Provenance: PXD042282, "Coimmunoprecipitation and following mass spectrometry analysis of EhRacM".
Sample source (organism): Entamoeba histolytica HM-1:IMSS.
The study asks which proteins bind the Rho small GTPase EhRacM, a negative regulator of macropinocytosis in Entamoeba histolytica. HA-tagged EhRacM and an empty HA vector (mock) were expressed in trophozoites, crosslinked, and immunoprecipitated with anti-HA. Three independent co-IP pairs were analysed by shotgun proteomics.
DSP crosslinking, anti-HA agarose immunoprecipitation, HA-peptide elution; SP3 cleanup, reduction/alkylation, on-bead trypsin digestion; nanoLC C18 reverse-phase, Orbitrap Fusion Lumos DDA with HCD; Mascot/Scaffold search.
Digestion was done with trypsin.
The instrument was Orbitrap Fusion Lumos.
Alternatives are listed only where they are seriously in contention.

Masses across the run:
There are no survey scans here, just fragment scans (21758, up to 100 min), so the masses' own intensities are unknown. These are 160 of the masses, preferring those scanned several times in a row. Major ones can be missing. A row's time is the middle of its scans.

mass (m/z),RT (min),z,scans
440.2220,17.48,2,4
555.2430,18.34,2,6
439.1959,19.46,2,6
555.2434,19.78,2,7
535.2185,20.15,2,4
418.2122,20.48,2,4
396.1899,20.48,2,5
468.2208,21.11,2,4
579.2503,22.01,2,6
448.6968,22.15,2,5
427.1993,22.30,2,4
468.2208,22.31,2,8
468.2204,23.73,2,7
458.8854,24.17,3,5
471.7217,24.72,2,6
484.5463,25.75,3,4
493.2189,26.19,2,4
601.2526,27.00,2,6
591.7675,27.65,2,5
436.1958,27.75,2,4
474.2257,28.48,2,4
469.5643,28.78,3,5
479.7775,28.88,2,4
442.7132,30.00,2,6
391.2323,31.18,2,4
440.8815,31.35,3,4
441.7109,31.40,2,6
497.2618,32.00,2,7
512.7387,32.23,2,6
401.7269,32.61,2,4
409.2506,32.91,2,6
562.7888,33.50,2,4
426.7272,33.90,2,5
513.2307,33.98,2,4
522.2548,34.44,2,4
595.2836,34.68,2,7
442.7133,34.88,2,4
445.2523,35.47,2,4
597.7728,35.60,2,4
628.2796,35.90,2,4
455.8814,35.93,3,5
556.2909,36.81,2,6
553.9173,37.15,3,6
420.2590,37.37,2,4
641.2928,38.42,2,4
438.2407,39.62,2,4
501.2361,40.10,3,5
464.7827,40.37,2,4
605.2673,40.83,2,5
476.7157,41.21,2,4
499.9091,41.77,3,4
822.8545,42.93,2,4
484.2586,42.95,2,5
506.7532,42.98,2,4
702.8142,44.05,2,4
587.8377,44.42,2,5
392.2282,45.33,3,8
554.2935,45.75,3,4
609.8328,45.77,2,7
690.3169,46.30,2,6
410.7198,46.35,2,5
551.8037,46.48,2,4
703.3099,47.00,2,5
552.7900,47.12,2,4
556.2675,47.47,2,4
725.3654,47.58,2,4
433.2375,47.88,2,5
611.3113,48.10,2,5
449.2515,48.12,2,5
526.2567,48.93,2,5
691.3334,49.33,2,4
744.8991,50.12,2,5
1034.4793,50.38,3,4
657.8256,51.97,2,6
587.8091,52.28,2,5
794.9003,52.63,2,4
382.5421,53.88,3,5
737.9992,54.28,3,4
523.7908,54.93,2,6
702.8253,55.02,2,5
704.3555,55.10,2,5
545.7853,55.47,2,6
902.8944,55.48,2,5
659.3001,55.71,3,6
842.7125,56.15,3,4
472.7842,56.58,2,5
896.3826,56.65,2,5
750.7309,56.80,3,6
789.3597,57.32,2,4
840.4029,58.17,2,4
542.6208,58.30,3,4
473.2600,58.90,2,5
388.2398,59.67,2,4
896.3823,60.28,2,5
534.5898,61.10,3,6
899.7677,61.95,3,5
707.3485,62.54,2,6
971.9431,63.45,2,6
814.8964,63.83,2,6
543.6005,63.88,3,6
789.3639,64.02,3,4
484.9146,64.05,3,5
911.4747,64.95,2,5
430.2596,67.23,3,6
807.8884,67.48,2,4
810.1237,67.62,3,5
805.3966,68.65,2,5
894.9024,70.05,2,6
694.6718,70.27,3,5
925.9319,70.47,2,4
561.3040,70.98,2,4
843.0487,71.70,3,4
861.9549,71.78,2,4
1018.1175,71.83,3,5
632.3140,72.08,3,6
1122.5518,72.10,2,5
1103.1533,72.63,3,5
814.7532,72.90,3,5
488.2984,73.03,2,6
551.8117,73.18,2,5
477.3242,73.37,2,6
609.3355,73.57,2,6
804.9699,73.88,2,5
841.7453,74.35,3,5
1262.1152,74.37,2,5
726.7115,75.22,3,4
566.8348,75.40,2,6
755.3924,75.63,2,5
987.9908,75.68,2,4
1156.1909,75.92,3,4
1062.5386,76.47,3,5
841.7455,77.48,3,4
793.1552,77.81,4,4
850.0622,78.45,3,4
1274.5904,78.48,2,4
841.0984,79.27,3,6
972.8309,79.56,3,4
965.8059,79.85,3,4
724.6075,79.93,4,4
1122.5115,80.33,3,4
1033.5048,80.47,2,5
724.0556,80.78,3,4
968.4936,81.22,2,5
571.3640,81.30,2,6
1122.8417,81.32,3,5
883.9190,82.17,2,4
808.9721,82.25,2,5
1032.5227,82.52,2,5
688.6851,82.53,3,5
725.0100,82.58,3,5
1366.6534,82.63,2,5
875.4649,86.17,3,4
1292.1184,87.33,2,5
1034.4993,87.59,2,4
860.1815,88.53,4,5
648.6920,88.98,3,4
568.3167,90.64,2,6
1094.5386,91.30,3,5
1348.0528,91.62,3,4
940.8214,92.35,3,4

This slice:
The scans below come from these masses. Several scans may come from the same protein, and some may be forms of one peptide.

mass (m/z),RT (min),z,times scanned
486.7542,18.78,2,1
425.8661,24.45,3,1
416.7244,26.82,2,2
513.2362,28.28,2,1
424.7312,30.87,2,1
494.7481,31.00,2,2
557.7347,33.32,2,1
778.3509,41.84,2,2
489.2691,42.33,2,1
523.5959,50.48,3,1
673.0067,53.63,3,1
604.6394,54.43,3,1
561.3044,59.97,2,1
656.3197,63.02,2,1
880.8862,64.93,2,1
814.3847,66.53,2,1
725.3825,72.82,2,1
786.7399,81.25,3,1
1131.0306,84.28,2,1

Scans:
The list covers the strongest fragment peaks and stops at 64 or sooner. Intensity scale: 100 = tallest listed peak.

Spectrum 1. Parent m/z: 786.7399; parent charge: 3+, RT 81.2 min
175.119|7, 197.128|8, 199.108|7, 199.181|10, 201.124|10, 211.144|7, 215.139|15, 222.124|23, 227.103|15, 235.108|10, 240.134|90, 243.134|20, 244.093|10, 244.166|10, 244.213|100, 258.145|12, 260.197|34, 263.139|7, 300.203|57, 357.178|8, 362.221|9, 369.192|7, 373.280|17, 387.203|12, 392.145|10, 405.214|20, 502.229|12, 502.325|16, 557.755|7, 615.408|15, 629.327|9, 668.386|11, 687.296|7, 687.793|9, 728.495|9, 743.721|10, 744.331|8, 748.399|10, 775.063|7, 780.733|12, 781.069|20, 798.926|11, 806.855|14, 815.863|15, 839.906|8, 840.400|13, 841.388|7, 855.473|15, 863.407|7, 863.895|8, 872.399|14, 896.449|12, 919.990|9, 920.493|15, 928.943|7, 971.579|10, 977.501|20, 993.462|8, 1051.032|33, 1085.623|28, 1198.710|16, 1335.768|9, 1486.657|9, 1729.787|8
Suggested sequence: EKFDELTC[Carbamidomethyl]HLNNEIIELIK
Confidence: confident
Source protein: Heat shock protein 70, putative (EHI_197860, C4M8K8)
Fragment matches:
240.134 → b2-H2O
260.197 → y2
1051.032 → y17++
1085.623 → y9
243.134 → EL internal
781.069 → prec-NH3+++
405.214 → b3
977.501 → y16++
373.280 → y3
1198.710 → y10
502.325 → y4
815.863 → b13++
615.408 → y5
920.493 → y15++ isotope
215.139 → LT internal
855.473 → y14++
872.399 → b14++
806.855 → b13-H2O++
387.203 → b3-H2O
502.229 → b4-H2O
258.145 → b2
780.733 → prec-H2O+++
668.386 → y11++
798.926 → y13++
748.399 → y12++
392.145 → FDE internal
971.579 → y8
244.093 → NE internal
743.721 → y18+++
728.495 → y6
1335.768 → y11
919.990 → y15++
357.178 → NEI internal
197.128 → LT-H2O internal
863.895 → b14-NH3++
993.462 → b16++
863.407 → b7
928.943 → b15++

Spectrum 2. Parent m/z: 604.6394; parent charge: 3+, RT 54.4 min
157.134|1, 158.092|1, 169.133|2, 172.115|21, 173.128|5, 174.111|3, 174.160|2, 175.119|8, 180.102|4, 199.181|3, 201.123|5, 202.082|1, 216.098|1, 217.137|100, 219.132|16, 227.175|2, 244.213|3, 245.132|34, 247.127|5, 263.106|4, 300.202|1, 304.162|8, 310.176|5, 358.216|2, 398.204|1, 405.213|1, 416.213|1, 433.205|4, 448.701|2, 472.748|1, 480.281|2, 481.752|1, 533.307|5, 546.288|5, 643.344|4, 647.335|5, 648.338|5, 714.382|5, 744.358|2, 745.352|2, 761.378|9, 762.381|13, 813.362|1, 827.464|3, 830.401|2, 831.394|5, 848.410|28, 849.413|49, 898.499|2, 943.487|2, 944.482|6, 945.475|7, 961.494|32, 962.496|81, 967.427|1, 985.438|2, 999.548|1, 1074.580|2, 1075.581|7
Suggested sequence: LM[Oxidation]NEHTATALAYGIYK
Confidence: fairly confident
Source protein: Heat shock protein 70, putative (EHI_197860, C4M8K8)
Fragment matches:
714.382 → y6
310.176 → y2
643.344 → y5
827.464 → y7
448.701 → b8-H2O++
480.281 → y4
985.438 → b9
898.499 → y8
999.548 → y9
967.427 → b9-H2O
813.362 → b7
Looks chimeric with: MILSNTLEER/2 at m/z 603.31, with y1 175.119, b2 245.132, y2 304.162, b3 358.216, y3 433.205, y4 546.288, y5 647.335, y6 761.378, y7 848.410, y8 961.494, y9 1074.580

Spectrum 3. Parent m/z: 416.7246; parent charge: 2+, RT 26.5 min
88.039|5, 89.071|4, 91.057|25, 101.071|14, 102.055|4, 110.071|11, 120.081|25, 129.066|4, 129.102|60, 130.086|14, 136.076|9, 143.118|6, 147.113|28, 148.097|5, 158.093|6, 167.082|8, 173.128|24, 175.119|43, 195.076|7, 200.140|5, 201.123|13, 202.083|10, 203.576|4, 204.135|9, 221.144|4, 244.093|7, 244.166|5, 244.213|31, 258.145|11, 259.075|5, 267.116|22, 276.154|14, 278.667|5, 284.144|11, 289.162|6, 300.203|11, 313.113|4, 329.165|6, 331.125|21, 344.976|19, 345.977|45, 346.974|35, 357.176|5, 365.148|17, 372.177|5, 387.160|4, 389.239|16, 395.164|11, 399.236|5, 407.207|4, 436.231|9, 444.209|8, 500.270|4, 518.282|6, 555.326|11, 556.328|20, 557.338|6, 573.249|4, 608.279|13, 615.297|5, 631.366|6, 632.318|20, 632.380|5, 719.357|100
Suggested sequence: ISNELEK
Confidence: confident
Source protein: Heat shock protein 70, putative (EHI_197860, C4M8K8)
Fragment matches:
719.357 → y6
129.102 → y1-H2O
147.113 → y1
173.128 → a2
331.125 → SNE internal
389.239 → y3
130.086 → y1-NH3
276.154 → y2
201.123 → b2
258.145 → y2-H2O
444.209 → b4
518.282 → y4
372.177 → ELE internal
357.176 → NEL internal
615.297 → y5-NH3
102.055 → E immonium
500.270 → y4-H2O
313.113 → SNE-H2O internal

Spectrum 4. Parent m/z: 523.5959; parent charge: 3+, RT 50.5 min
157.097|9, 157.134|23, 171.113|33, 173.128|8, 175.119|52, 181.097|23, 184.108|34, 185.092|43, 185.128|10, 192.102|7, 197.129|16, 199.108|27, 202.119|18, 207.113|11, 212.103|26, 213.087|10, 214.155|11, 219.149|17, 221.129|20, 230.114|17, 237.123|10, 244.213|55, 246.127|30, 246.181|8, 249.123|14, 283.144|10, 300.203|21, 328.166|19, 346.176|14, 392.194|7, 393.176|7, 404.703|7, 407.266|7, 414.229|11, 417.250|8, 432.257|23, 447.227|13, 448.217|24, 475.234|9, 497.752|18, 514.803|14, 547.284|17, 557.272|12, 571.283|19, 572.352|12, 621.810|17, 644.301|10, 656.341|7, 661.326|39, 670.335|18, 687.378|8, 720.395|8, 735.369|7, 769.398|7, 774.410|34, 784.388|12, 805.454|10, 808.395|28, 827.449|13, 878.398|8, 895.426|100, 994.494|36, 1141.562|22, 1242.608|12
Suggested sequence: QTPTFVSFNDKER
Confidence: confident
Source protein: Heat shock protein 70, putative (EHI_197860, C4M8K8)
Fragment matches:
895.426 → y7
175.119 → y1
661.326 → y5
994.494 → y8
171.113 → TP-CO internal
808.395 → y6
199.108 → TP internal
212.103 → b2-H2O
448.217 → y7++
181.097 → TP-H2O internal
432.257 → y3
1141.562 → y9
221.129 → TF-CO internal
328.166 → PTF-H2O internal
571.283 → y9++
497.752 → y8++
202.119 → a2
670.335 → y11++
230.114 → b2
621.810 → y10++
547.284 → y4
249.123 → TF internal
346.176 → PTF internal
447.227 → y11+++
557.272 → b5-H2O
1242.608 → y10
644.301 → y5-NH3
213.087 → b2-NH3
878.398 → y7-NH3
404.703 → y6++
656.341 → b6-H2O

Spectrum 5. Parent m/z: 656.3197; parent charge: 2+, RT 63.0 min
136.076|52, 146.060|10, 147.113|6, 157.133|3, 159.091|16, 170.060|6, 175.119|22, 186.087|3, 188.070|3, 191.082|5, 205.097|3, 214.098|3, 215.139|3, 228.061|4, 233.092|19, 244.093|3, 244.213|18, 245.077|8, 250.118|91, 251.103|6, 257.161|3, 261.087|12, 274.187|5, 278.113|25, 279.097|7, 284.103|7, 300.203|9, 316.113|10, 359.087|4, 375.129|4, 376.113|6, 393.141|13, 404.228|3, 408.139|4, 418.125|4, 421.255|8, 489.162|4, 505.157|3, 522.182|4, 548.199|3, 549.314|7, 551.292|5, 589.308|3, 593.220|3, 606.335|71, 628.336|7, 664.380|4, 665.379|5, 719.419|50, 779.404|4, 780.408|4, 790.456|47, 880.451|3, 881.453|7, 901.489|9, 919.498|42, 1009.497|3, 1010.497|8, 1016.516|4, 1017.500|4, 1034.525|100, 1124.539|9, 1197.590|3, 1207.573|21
Suggested sequence: NYDEALGQFVR
Confidence: confident
Source protein: Heat shock protein 70, putative (EHI_197860, C4M8K8)
Fragment matches:
1034.525 → y9
250.118 → a2
606.335 → y5
136.076 → Y immonium
719.419 → y6
790.456 → y7
919.498 → y8
278.113 → b2
175.119 → y1
393.141 → b3
261.087 → b2-NH3
316.113 → DEA internal
901.489 → y8-H2O
421.255 → y3
245.077 → DE internal
279.097 → YD internal
549.314 → y4
376.113 → b3-NH3
251.103 → YD-CO internal
274.187 → y2
1017.500 → y9-NH3
408.139 → YDE internal
375.129 → b3-H2O
1016.516 → y9-H2O
522.182 → b4
404.228 → y3-NH3
589.308 → y5-NH3
593.220 → b5
257.161 → y2-NH3
186.087 → GQ internal
1197.590 → y10
505.157 → b4-NH3
Looks chimeric with: WNETDLTQFR/2 at m/z 655.31, with y4 551.292, y5 664.380, y6 779.404, y7 880.451, y8 1009.497

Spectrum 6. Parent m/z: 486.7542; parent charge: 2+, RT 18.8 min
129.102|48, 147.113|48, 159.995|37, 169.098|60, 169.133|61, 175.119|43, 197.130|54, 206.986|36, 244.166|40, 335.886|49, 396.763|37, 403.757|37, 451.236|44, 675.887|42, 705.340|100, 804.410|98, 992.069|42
Suggested sequence: APVQAETEK
Confidence: confident
Source protein: Heat shock protein 70, putative (EHI_197860, C4M8K8)
Fragment matches:
705.340 → y6
804.410 → y7
169.098 → b2
147.113 → y1
129.102 → y1-H2O
451.236 → y8++

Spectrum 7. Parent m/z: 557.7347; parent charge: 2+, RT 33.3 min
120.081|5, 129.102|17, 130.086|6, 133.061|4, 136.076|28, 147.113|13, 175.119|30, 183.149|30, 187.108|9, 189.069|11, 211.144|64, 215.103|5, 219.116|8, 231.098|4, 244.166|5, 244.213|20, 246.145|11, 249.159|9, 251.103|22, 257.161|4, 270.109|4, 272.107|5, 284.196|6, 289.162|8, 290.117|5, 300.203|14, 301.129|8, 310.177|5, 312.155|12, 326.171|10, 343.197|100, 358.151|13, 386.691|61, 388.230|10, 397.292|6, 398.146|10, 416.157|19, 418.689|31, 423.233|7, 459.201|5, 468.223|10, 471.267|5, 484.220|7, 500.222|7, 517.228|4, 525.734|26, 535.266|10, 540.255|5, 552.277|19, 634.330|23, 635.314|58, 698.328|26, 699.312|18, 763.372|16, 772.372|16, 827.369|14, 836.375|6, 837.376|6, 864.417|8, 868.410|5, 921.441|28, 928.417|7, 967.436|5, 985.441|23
Suggested sequence: DYHM[Oxidation]EFTR
Confidence: confident
Source protein: Heat shock protein 70, putative (EHI_197860, C4M8K8)
Fragment matches:
386.691 → y6-CH4SO++
635.314 → y5-CH4SO
418.689 → y6++
175.119 → y1
136.076 → Y immonium
525.734 → prec-CH4SO++
251.103 → a2
416.157 → b3
552.277 → y4
699.312 → y5
772.372 → y6-CH4SO
398.146 → b3-H2O
468.223 → y7-CH4SO++
423.233 → y3
500.222 → y7++
837.376 → y6 isotope
836.375 → y6
120.081 → F immonium

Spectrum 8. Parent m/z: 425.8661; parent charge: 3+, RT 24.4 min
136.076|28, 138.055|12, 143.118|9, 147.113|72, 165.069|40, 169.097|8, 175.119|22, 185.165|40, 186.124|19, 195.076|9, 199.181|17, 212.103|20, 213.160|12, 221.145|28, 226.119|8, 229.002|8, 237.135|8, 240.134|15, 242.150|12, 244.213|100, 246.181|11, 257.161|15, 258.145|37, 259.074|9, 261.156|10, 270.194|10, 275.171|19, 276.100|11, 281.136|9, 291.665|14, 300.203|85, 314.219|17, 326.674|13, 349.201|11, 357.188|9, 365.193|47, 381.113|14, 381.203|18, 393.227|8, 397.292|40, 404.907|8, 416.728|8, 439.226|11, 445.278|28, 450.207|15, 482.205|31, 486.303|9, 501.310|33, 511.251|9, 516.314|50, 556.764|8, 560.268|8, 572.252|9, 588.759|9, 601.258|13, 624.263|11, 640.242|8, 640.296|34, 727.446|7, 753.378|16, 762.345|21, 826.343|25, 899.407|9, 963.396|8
Suggested sequence: VNVHSVGM[Oxidation]C[Carbamidomethyl]EK
Confidence: confident
Source protein: Heat shock protein 70, putative (EHI_197860, C4M8K8)
Fragment matches:
147.113 → y1
258.145 → y2-H2O
482.205 → y8++
826.343 → y7
762.345 → y7-CH4SO
186.124 → a2
450.207 → y8-CH4SO++
588.759 → y10++
899.407 → y8-CH4SO
556.764 → y10-CH4SO++
640.242 → y5
963.396 → y8

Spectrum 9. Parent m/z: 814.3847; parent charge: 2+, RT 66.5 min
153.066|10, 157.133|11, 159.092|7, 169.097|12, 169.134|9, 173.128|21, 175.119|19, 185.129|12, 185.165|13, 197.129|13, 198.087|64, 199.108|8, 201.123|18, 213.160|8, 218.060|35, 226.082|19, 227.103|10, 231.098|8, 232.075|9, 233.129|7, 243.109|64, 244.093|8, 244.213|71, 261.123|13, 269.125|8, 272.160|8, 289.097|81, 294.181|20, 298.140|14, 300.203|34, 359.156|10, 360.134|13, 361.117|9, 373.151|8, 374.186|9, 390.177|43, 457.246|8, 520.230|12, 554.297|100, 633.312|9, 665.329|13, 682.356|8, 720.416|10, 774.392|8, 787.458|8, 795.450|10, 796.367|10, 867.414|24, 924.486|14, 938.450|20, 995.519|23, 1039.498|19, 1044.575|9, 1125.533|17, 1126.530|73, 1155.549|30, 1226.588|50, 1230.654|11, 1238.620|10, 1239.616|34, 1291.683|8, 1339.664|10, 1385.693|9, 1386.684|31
Suggested sequence: GC[Carbamidomethyl]AIAC[Carbamidomethyl]AELQPYFK
Confidence: confident
Source protein: Heat shock protein 70, putative (EHI_197860, C4M8K8)
Fragment matches:
554.297 → y4
289.097 → b3
1226.588 → y10
218.060 → b2
1155.549 → y9
995.519 → y8
294.181 → y2
924.486 → y7
665.329 → y5-NH3
1339.664 → y11
361.117 → C[Carbamidomethyl]AE internal
682.356 → y5
457.246 → y3

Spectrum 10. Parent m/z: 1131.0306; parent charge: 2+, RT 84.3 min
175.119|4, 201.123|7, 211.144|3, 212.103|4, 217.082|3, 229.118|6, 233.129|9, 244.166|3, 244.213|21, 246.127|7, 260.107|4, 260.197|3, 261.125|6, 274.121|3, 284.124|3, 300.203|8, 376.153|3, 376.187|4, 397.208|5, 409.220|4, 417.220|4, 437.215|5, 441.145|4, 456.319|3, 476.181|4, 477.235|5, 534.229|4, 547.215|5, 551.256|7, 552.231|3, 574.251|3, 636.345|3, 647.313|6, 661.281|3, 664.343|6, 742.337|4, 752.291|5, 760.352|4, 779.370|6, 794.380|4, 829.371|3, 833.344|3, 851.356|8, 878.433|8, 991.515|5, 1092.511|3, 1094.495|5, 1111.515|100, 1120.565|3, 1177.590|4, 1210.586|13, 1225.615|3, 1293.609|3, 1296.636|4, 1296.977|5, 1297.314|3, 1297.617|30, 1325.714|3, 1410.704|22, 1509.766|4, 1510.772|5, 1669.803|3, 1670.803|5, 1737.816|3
Suggested sequence: DIFTDC[Carbamidomethyl]VISVPGYFTENQR
Confidence: confident
Source protein: Heat shock protein 70, putative (EHI_197860, C4M8K8)
Fragment matches:
1111.515 → y9
1297.617 → y11
1410.704 → y12
1210.586 → y10
851.356 → b7
201.123 → a2
229.118 → b2
647.313 → y5
477.235 → b4
1510.772 → y13 isotope
1094.495 → y9-NH3
1670.803 → y14 isotope
752.291 → b6
175.119 → y1
376.187 → b3
794.380 → y6
260.107 → C[Carbamidomethyl]V internal
476.181 → TDC[Carbamidomethyl]V internal
1509.766 → y13
417.220 → y3
1669.803 → y14
574.251 → b5-H2O
833.344 → b7-H2O
217.082 → TD internal

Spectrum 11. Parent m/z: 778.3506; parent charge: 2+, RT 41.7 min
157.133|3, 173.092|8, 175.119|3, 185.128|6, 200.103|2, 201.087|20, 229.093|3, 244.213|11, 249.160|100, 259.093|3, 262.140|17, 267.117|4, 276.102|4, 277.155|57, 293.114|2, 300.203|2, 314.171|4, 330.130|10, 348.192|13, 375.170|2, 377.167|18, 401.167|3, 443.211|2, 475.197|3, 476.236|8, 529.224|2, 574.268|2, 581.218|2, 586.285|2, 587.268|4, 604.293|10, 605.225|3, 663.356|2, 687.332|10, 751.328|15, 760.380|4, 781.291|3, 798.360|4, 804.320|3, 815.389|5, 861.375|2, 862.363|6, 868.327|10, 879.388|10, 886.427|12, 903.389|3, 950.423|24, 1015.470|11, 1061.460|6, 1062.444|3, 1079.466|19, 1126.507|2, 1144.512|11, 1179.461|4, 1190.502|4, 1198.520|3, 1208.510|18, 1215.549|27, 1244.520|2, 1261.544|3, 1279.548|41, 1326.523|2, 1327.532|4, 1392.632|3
Suggested sequence: YLAEEAQM[Oxidation]QVDDK
Confidence: confident
Source protein: Heat shock protein 70, putative (EHI_197860, C4M8K8)
Fragment matches:
249.160 → a2
277.155 → b2
1279.548 → y11
1215.549 → y11-CH4SO
950.423 → y8
201.087 → AE internal
1079.466 → y9
1208.510 → y10
377.167 → y3
262.140 → y2
751.328 → y6
348.192 → b3
886.427 → y8-CH4SO
1144.512 → y10-CH4SO
1015.470 → y9-CH4SO
879.388 → y7
687.332 → y6-CH4SO
330.130 → AEE internal
604.293 → y5
173.092 → AE-CO internal
476.236 → y4
862.363 → y7-NH3
185.128 → LA internal
1061.460 → y9-H2O
815.389 → y7-CH4SO
587.268 → y5-NH3
276.102 → QM[Oxidation] internal
1190.502 → y10-H2O
314.171 → LAE internal
401.167 → AEEA internal
1392.632 → y12
1261.544 → y11-H2O
157.133 → LA-CO internal
259.093 → EE internal
475.197 → AQM[Oxidation]Q internal
861.375 → y7-H2O
375.170 → M[Oxidation]QV internal
200.103 → AQ internal
586.285 → y5-H2O
443.211 → LAEE internal

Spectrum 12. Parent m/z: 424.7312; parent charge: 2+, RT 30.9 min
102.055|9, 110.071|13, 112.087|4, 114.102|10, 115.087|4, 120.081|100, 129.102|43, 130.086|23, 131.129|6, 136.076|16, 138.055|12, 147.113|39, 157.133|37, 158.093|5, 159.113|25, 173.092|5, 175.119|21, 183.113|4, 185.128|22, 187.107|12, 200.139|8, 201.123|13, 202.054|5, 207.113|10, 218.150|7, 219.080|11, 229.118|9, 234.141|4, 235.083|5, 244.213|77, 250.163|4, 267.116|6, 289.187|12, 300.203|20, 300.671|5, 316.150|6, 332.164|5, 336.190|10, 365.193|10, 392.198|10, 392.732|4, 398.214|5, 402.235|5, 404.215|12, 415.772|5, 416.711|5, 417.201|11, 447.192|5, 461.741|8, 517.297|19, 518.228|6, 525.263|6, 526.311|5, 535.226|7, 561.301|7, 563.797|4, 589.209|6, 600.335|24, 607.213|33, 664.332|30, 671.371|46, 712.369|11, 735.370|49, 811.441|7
Suggested sequence: IAM[Oxidation]LDAAK
Confidence: confident
Source protein: Heat shock protein 70, putative (EHI_197860, C4M8K8)
Fragment matches:
735.370 → y7
671.371 → y7-CH4SO
129.102 → y1-H2O
147.113 → y1
157.133 → a2
664.332 → y6
600.335 → y6-CH4SO
130.086 → y1-NH3
185.128 → b2
517.297 → y5
201.123 → y2-NH3
289.187 → y3
404.215 → y4
200.139 → y2-H2O
218.150 → y2
447.192 → AM[Oxidation]LD internal
332.164 → b3
392.732 → prec-CH4SO++
Looks chimeric with: FSVEVADKNHK/3 at m/z 425.22, with y3 398.214, y4 526.311, y6 712.369, y7 811.441

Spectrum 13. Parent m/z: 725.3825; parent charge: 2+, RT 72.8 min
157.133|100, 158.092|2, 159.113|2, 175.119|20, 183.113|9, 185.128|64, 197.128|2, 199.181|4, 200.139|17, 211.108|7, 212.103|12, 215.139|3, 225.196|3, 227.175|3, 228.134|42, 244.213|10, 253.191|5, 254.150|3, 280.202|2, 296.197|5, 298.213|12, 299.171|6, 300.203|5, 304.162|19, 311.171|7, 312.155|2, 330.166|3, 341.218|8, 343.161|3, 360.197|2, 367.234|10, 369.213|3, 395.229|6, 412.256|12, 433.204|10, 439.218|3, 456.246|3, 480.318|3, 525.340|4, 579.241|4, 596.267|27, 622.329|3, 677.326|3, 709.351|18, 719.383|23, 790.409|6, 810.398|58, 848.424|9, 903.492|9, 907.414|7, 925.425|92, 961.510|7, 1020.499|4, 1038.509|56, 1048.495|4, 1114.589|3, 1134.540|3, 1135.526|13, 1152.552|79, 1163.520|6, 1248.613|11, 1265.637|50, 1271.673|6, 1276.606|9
Suggested sequence: AILNLDTLYEER
Confidence: confident
Source protein: Heat shock protein 70, putative (EHI_197860, C4M8K8)
Fragment matches:
157.133 → a2
925.425 → y7
1152.552 → y9
185.128 → b2
810.398 → y6
1038.509 → y8
1265.637 → y10
228.134 → LN internal
596.267 → y4
175.119 → y1
304.162 → y2
709.351 → y5
200.139 → LN-CO internal
1135.526 → y9-NH3
298.213 → b3
412.256 → b4
1248.613 → y10-NH3
433.204 → y3
341.218 → ILN internal
907.414 → y7-H2O
395.229 → b4-NH3
199.181 → IL-CO internal
525.340 → b5
1020.499 → y8-H2O
579.241 → y4-NH3
343.161 → NLD internal
1134.540 → y9-H2O
456.246 → LNLD internal
227.175 → IL internal
215.139 → TL internal
330.166 → LDT internal
280.202 → b3-H2O
158.092 → y1-NH3
197.128 → TL-H2O internal
312.155 → LDT-H2O internal

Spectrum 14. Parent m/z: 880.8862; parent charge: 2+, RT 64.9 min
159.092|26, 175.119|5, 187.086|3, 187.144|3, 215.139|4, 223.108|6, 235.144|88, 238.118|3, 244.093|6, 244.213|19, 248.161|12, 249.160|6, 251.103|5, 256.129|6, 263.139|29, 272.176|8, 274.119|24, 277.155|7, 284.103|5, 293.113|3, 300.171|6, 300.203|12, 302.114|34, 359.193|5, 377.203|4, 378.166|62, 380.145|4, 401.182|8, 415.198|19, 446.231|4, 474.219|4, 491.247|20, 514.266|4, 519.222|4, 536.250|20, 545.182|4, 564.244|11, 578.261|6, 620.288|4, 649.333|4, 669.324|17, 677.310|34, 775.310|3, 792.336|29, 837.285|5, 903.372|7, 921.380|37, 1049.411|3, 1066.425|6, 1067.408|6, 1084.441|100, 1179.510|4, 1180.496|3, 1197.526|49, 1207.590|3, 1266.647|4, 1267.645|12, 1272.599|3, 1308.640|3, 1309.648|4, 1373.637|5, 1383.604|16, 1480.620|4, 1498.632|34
Suggested sequence: YVDWLYEDGENETK
Confidence: confident
Source protein: Heat shock protein 70, putative (EHI_197860, C4M8K8)
Fragment matches:
235.144 → a2
378.166 → b3
1197.526 → y10
921.380 → y8
302.114 → DW internal
677.310 → y6
1498.632 → y12
792.336 → y7
263.139 → b2
159.092 → W immonium
274.119 → DW-CO internal
491.247 → y4
536.250 → a4
415.198 → DWL internal
1383.604 → y11
248.161 → y2
564.244 → b4
401.182 → VDW internal
272.176 → WL-CO internal
277.155 → LY internal
903.372 → y8-H2O
1067.408 → y9-NH3
1066.425 → y9-H2O
300.171 → WL internal
578.261 → DWLY internal
249.160 → LY-CO internal
244.093 → EN internal
359.193 → y3-H2O
514.266 → VDWL internal
377.203 → y3
1179.510 → y10-H2O
474.219 → y4-NH3
1480.620 → y12-H2O
620.288 → y5
1180.496 → y10-NH3
775.310 → y7-NH3
293.113 → YE internal

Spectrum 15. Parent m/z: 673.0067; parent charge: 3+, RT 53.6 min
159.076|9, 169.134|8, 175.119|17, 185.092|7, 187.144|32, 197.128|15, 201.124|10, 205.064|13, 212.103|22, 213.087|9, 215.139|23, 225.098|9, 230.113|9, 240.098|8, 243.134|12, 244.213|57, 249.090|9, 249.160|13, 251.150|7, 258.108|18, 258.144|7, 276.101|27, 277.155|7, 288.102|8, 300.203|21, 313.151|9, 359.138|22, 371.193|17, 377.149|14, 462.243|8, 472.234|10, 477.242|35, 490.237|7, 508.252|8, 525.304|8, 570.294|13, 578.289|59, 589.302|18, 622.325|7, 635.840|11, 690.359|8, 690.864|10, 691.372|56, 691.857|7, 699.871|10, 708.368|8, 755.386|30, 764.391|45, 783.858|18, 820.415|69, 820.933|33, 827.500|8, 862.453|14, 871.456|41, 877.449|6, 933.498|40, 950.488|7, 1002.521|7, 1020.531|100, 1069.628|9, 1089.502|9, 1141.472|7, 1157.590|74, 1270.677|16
Suggested sequence: AGM[Oxidation]TIEQIHSIEITGSGTR
Confidence: confident
Source protein: Heat shock protein 70, putative (EHI_197860, C4M8K8)
Fragment matches:
1020.531 → y10
1157.590 → y11
820.415 → y8
578.289 → y6
691.372 → y7
764.391 → y14++
871.456 → y16++
933.498 → y9
477.242 → y5
820.933 → y15++
187.144 → TI-CO internal
755.386 → y14-H2O++
276.101 → b3
215.139 → TI internal
359.138 → b4-H2O
212.103 → b3-CH4SO
258.108 → EQ internal
175.119 → y1
371.193 → IEQ internal
1270.677 → y12
197.128 → TI-H2O internal
377.149 → b4
862.453 → y16-H2O++
570.294 → y11-H2O++
205.064 → GM[Oxidation] internal
243.134 → IE internal
635.840 → y12++
690.864 → y13-H2O++
201.124 → SI internal
699.871 → y13++
313.151 → b4-CH4SO
230.113 → EQ-CO internal
159.076 → TG internal
249.090 → M[Oxidation]T internal
225.098 → HS internal
240.098 → EQ-H2O internal
508.252 → EQIH internal
1002.521 → y10-H2O
251.150 → IH internal
490.237 → b5

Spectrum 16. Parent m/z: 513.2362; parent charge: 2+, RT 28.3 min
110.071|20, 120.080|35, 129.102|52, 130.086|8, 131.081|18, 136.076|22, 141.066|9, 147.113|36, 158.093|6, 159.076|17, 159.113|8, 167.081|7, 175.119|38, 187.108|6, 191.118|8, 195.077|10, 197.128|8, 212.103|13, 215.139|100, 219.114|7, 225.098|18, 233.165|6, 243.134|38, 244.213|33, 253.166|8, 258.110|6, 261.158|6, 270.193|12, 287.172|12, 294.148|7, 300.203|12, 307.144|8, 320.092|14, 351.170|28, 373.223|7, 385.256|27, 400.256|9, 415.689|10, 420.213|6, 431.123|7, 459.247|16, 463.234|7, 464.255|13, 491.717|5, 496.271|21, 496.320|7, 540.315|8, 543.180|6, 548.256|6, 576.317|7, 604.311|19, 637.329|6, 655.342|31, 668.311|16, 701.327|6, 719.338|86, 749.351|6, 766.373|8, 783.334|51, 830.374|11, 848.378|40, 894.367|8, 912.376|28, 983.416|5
Suggested sequence: LEDGM[Oxidation]IGM[Oxidation]K
Confidence: confident
Source protein: Heat shock protein 70, putative (EHI_197860, C4M8K8)
Fragment matches:
215.139 → a2
719.338 → y7-CH4SO
129.102 → y1-H2O
783.334 → y7
848.378 → y8-CH4SO
243.134 → b2
147.113 → y1
912.376 → y8
351.170 → y3
604.311 → y6-CH4SO
668.311 → y6
320.092 → DGM[Oxidation] internal
464.255 → y4
287.172 → y3-CH4SO
400.256 → y4-CH4SO
130.086 → y1-NH3
894.367 → y8-H2O
294.148 → y2

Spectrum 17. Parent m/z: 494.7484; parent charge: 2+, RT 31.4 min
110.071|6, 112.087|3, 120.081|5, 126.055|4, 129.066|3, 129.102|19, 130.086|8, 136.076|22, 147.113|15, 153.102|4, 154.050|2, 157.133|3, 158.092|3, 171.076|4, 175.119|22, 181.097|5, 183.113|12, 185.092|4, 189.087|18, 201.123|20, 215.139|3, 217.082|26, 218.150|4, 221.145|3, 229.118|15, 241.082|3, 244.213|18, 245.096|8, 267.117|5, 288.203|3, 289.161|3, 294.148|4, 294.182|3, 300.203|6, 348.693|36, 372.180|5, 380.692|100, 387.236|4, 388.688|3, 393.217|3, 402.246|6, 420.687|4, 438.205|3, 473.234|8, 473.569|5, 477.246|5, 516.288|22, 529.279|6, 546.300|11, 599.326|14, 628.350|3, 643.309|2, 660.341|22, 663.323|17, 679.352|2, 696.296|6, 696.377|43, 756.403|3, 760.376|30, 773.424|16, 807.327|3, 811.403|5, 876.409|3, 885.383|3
Suggested sequence: IDPM[Oxidation]NNLR
Confidence: confident
Source protein: Heat shock protein 70, putative (EHI_197860, C4M8K8)
Fragment matches:
380.692 → y6++
696.377 → y6-CH4SO
348.693 → y6-CH4SO++
760.376 → y6
175.119 → y1
516.288 → y4
201.123 → a2
663.323 → y5
229.118 → b2
599.326 → y5-CH4SO
402.246 → y3
811.403 → y7-CH4SO
372.180 → y6-NH3++
438.205 → y7++
158.092 → y1-NH3
288.203 → y2
112.087 → R-NH3 immonium

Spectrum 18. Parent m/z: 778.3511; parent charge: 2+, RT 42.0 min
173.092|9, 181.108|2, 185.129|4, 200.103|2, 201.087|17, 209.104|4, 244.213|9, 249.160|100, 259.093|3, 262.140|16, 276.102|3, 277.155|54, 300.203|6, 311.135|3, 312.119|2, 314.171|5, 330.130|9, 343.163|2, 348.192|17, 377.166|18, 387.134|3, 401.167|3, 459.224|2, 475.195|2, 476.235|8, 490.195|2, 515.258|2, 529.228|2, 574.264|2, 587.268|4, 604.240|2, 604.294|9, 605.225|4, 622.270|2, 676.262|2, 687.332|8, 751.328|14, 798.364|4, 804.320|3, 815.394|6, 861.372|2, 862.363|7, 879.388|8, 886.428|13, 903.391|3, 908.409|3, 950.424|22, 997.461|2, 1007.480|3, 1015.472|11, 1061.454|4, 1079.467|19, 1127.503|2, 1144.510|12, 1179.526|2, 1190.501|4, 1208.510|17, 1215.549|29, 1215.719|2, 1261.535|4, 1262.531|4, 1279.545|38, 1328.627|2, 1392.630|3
The same precursor as scan 11 and at about the same time. Shared peaks include scan 11's y5, y6, y7, y8, y9, y10, y11 and y12.
Suggested sequence: YLAEEAQM[Oxidation]QVDDK
Confidence: confident
Source protein: Heat shock protein 70, putative (EHI_197860, C4M8K8)
Fragment matches:
249.160 → a2
277.155 → b2
1279.545 → y11
1215.549 → y11-CH4SO
950.424 → y8
1079.467 → y9
377.166 → y3
201.087 → AE internal
348.192 → b3
1208.510 → y10
262.140 → y2
751.328 → y6
886.428 → y8-CH4SO
1144.510 → y10-CH4SO
1015.472 → y9-CH4SO
604.294 → y5
173.092 → AE-CO internal
330.130 → AEE internal
879.388 → y7
687.332 → y6-CH4SO
476.235 → y4
862.363 → y7-NH3
815.394 → y7-CH4SO
314.171 → LAE internal
1061.454 → y9-H2O
185.129 → LA internal
1190.501 → y10-H2O
587.268 → y5-NH3
1262.531 → y11-NH3
1261.535 → y11-H2O
276.102 → QM[Oxidation] internal
259.093 → EE internal
1392.630 → y12
401.167 → AEEA internal
861.372 → y7-H2O
200.103 → AQ internal
490.195 → M[Oxidation]QVD internal
475.195 → AQM[Oxidation]Q internal
459.224 → b4-H2O
1328.627 → y12-CH4SO
1179.526 → b10
343.163 → QVD internal
312.119 → AEE-H2O internal

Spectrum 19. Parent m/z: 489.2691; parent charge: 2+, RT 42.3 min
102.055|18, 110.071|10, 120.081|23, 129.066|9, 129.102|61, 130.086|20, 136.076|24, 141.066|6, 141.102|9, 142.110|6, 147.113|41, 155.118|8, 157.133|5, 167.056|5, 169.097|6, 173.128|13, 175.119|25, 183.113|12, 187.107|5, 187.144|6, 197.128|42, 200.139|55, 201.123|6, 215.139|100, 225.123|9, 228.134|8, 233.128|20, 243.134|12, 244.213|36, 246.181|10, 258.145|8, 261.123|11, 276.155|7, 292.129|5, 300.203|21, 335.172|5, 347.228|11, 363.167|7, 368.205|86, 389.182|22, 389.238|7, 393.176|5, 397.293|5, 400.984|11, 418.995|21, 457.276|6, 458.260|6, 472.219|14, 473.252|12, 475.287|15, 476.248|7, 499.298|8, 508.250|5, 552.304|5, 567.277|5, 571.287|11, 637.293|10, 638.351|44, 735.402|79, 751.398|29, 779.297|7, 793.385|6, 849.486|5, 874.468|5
Suggested sequence: ELPYQTVK
Confidence: confident
Source protein: Heat shock protein 70, putative (EHI_197860, C4M8K8)
Fragment matches:
215.139 → a2
368.205 → y6++
735.402 → y6
129.102 → y1-H2O
638.351 → y5
147.113 → y1
136.076 → Y immonium
389.182 → PYQ internal
233.128 → PY-CO internal
130.086 → y1-NH3
102.055 → a1
475.287 → y4
173.128 → TV-CO internal
183.113 → TV-H2O internal
243.134 → b2
261.123 → PY internal
347.228 → y3
246.181 → y2
225.123 → b2-H2O
201.123 → TV internal
458.260 → y4-NH3
457.276 → y4-H2O
393.176 → YQT internal
292.129 → YQ internal

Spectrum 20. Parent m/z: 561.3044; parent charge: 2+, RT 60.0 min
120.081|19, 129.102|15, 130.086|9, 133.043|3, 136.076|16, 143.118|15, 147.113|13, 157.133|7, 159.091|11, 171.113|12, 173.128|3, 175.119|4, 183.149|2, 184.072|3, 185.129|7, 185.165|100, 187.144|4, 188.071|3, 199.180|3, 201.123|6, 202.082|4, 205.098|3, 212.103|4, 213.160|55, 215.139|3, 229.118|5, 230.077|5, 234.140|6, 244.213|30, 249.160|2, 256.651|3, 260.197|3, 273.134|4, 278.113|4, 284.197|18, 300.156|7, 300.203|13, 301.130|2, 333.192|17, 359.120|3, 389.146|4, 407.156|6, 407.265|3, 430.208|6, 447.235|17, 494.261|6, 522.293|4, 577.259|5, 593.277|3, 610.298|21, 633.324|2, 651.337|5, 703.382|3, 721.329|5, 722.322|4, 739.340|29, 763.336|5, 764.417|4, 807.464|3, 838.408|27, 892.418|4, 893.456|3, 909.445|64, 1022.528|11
Suggested sequence: VLAVEYNWK
Confidence: confident
Source protein: Heat shock protein 70, putative (EHI_197860, C4M8K8)
Fragment matches:
185.165 → a2
909.445 → y7
213.160 → b2
739.340 → y5
838.408 → y6
610.298 → y4
284.197 → b3
333.192 → y2
447.235 → y3
136.076 → Y immonium
129.102 → y1-H2O
143.118 → AV-CO internal
147.113 → y1
171.113 → AV internal
1022.528 → y8
159.091 → W immonium
130.086 → y1-NH3
300.156 → AVE internal
185.129 → LA internal
157.133 → LA-CO internal
430.208 → y3-NH3
407.156 → EYN internal
201.123 → VE-CO internal
721.329 → y5-H2O
229.118 → VE internal
278.113 → YN internal
892.418 → y7-NH3
273.134 → NW-CO internal
389.146 → EYN-H2O internal
593.277 → y4-NH3
301.130 → NW internal

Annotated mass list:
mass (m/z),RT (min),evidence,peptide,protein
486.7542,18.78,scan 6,APVQAETEK,"Heat shock protein 70, putative (C4M8K8)"
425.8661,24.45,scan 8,VNVHSVGM[Oxidation]C[Carbamidomethyl]EK,"Heat shock protein 70, putative (C4M8K8)"
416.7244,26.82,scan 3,ISNELEK,"Heat shock protein 70, putative (C4M8K8)"
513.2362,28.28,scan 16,LEDGM[Oxidation]IGM[Oxidation]K,"Heat shock protein 70, putative (C4M8K8)"
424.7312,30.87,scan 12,IAM[Oxidation]LDAAK,"Heat shock protein 70, putative (C4M8K8)"
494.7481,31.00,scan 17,IDPM[Oxidation]NNLR,"Heat shock protein 70, putative (C4M8K8)"
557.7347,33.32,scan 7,DYHM[Oxidation]EFTR,"Heat shock protein 70, putative (C4M8K8)"
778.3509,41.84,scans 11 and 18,YLAEEAQM[Oxidation]QVDDK,"Heat shock protein 70, putative (C4M8K8)"
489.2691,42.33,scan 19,ELPYQTVK,"Heat shock protein 70, putative (C4M8K8)"
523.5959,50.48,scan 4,QTPTFVSFNDKER,"Heat shock protein 70, putative (C4M8K8)"
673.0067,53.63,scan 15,AGM[Oxidation]TIEQIHSIEITGSGTR,"Heat shock protein 70, putative (C4M8K8)"
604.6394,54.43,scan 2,LM[Oxidation]NEHTATALAYGIYK,"Heat shock protein 70, putative (C4M8K8)"
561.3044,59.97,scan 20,VLAVEYNWK,"Heat shock protein 70, putative (C4M8K8)"
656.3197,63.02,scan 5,NYDEALGQFVR,"Heat shock protein 70, putative (C4M8K8)"
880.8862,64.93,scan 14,YVDWLYEDGENETK,"Heat shock protein 70, putative (C4M8K8)"
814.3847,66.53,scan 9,GC[Carbamidomethyl]AIAC[Carbamidomethyl]AELQPYFK,"Heat shock protein 70, putative (C4M8K8)"
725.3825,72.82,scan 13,AILNLDTLYEER,"Heat shock protein 70, putative (C4M8K8)"
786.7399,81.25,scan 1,EKFDELTC[Carbamidomethyl]HLNNEIIELIK,"Heat shock protein 70, putative (C4M8K8)"
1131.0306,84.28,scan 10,DIFTDC[Carbamidomethyl]VISVPGYFTENQR,"Heat shock protein 70, putative (C4M8K8)"

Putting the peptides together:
- Scans 1, 2, 3, 4, 5, 6, 7, 8, 9, 10, 11, 12, 13, 14, 15, 16, 17, 18, 19 and 20: 19 peptides of Heat shock protein 70, putative (EHI_197860, C4M8K8). These scans cover residues 35-47, 87-103, 136-162, 171-186, 221-229, 234-244, 253-260, 284-322, 328-346, 375-388, 522-530, 585-595, 600-612 and 652-672 of its 757 residues.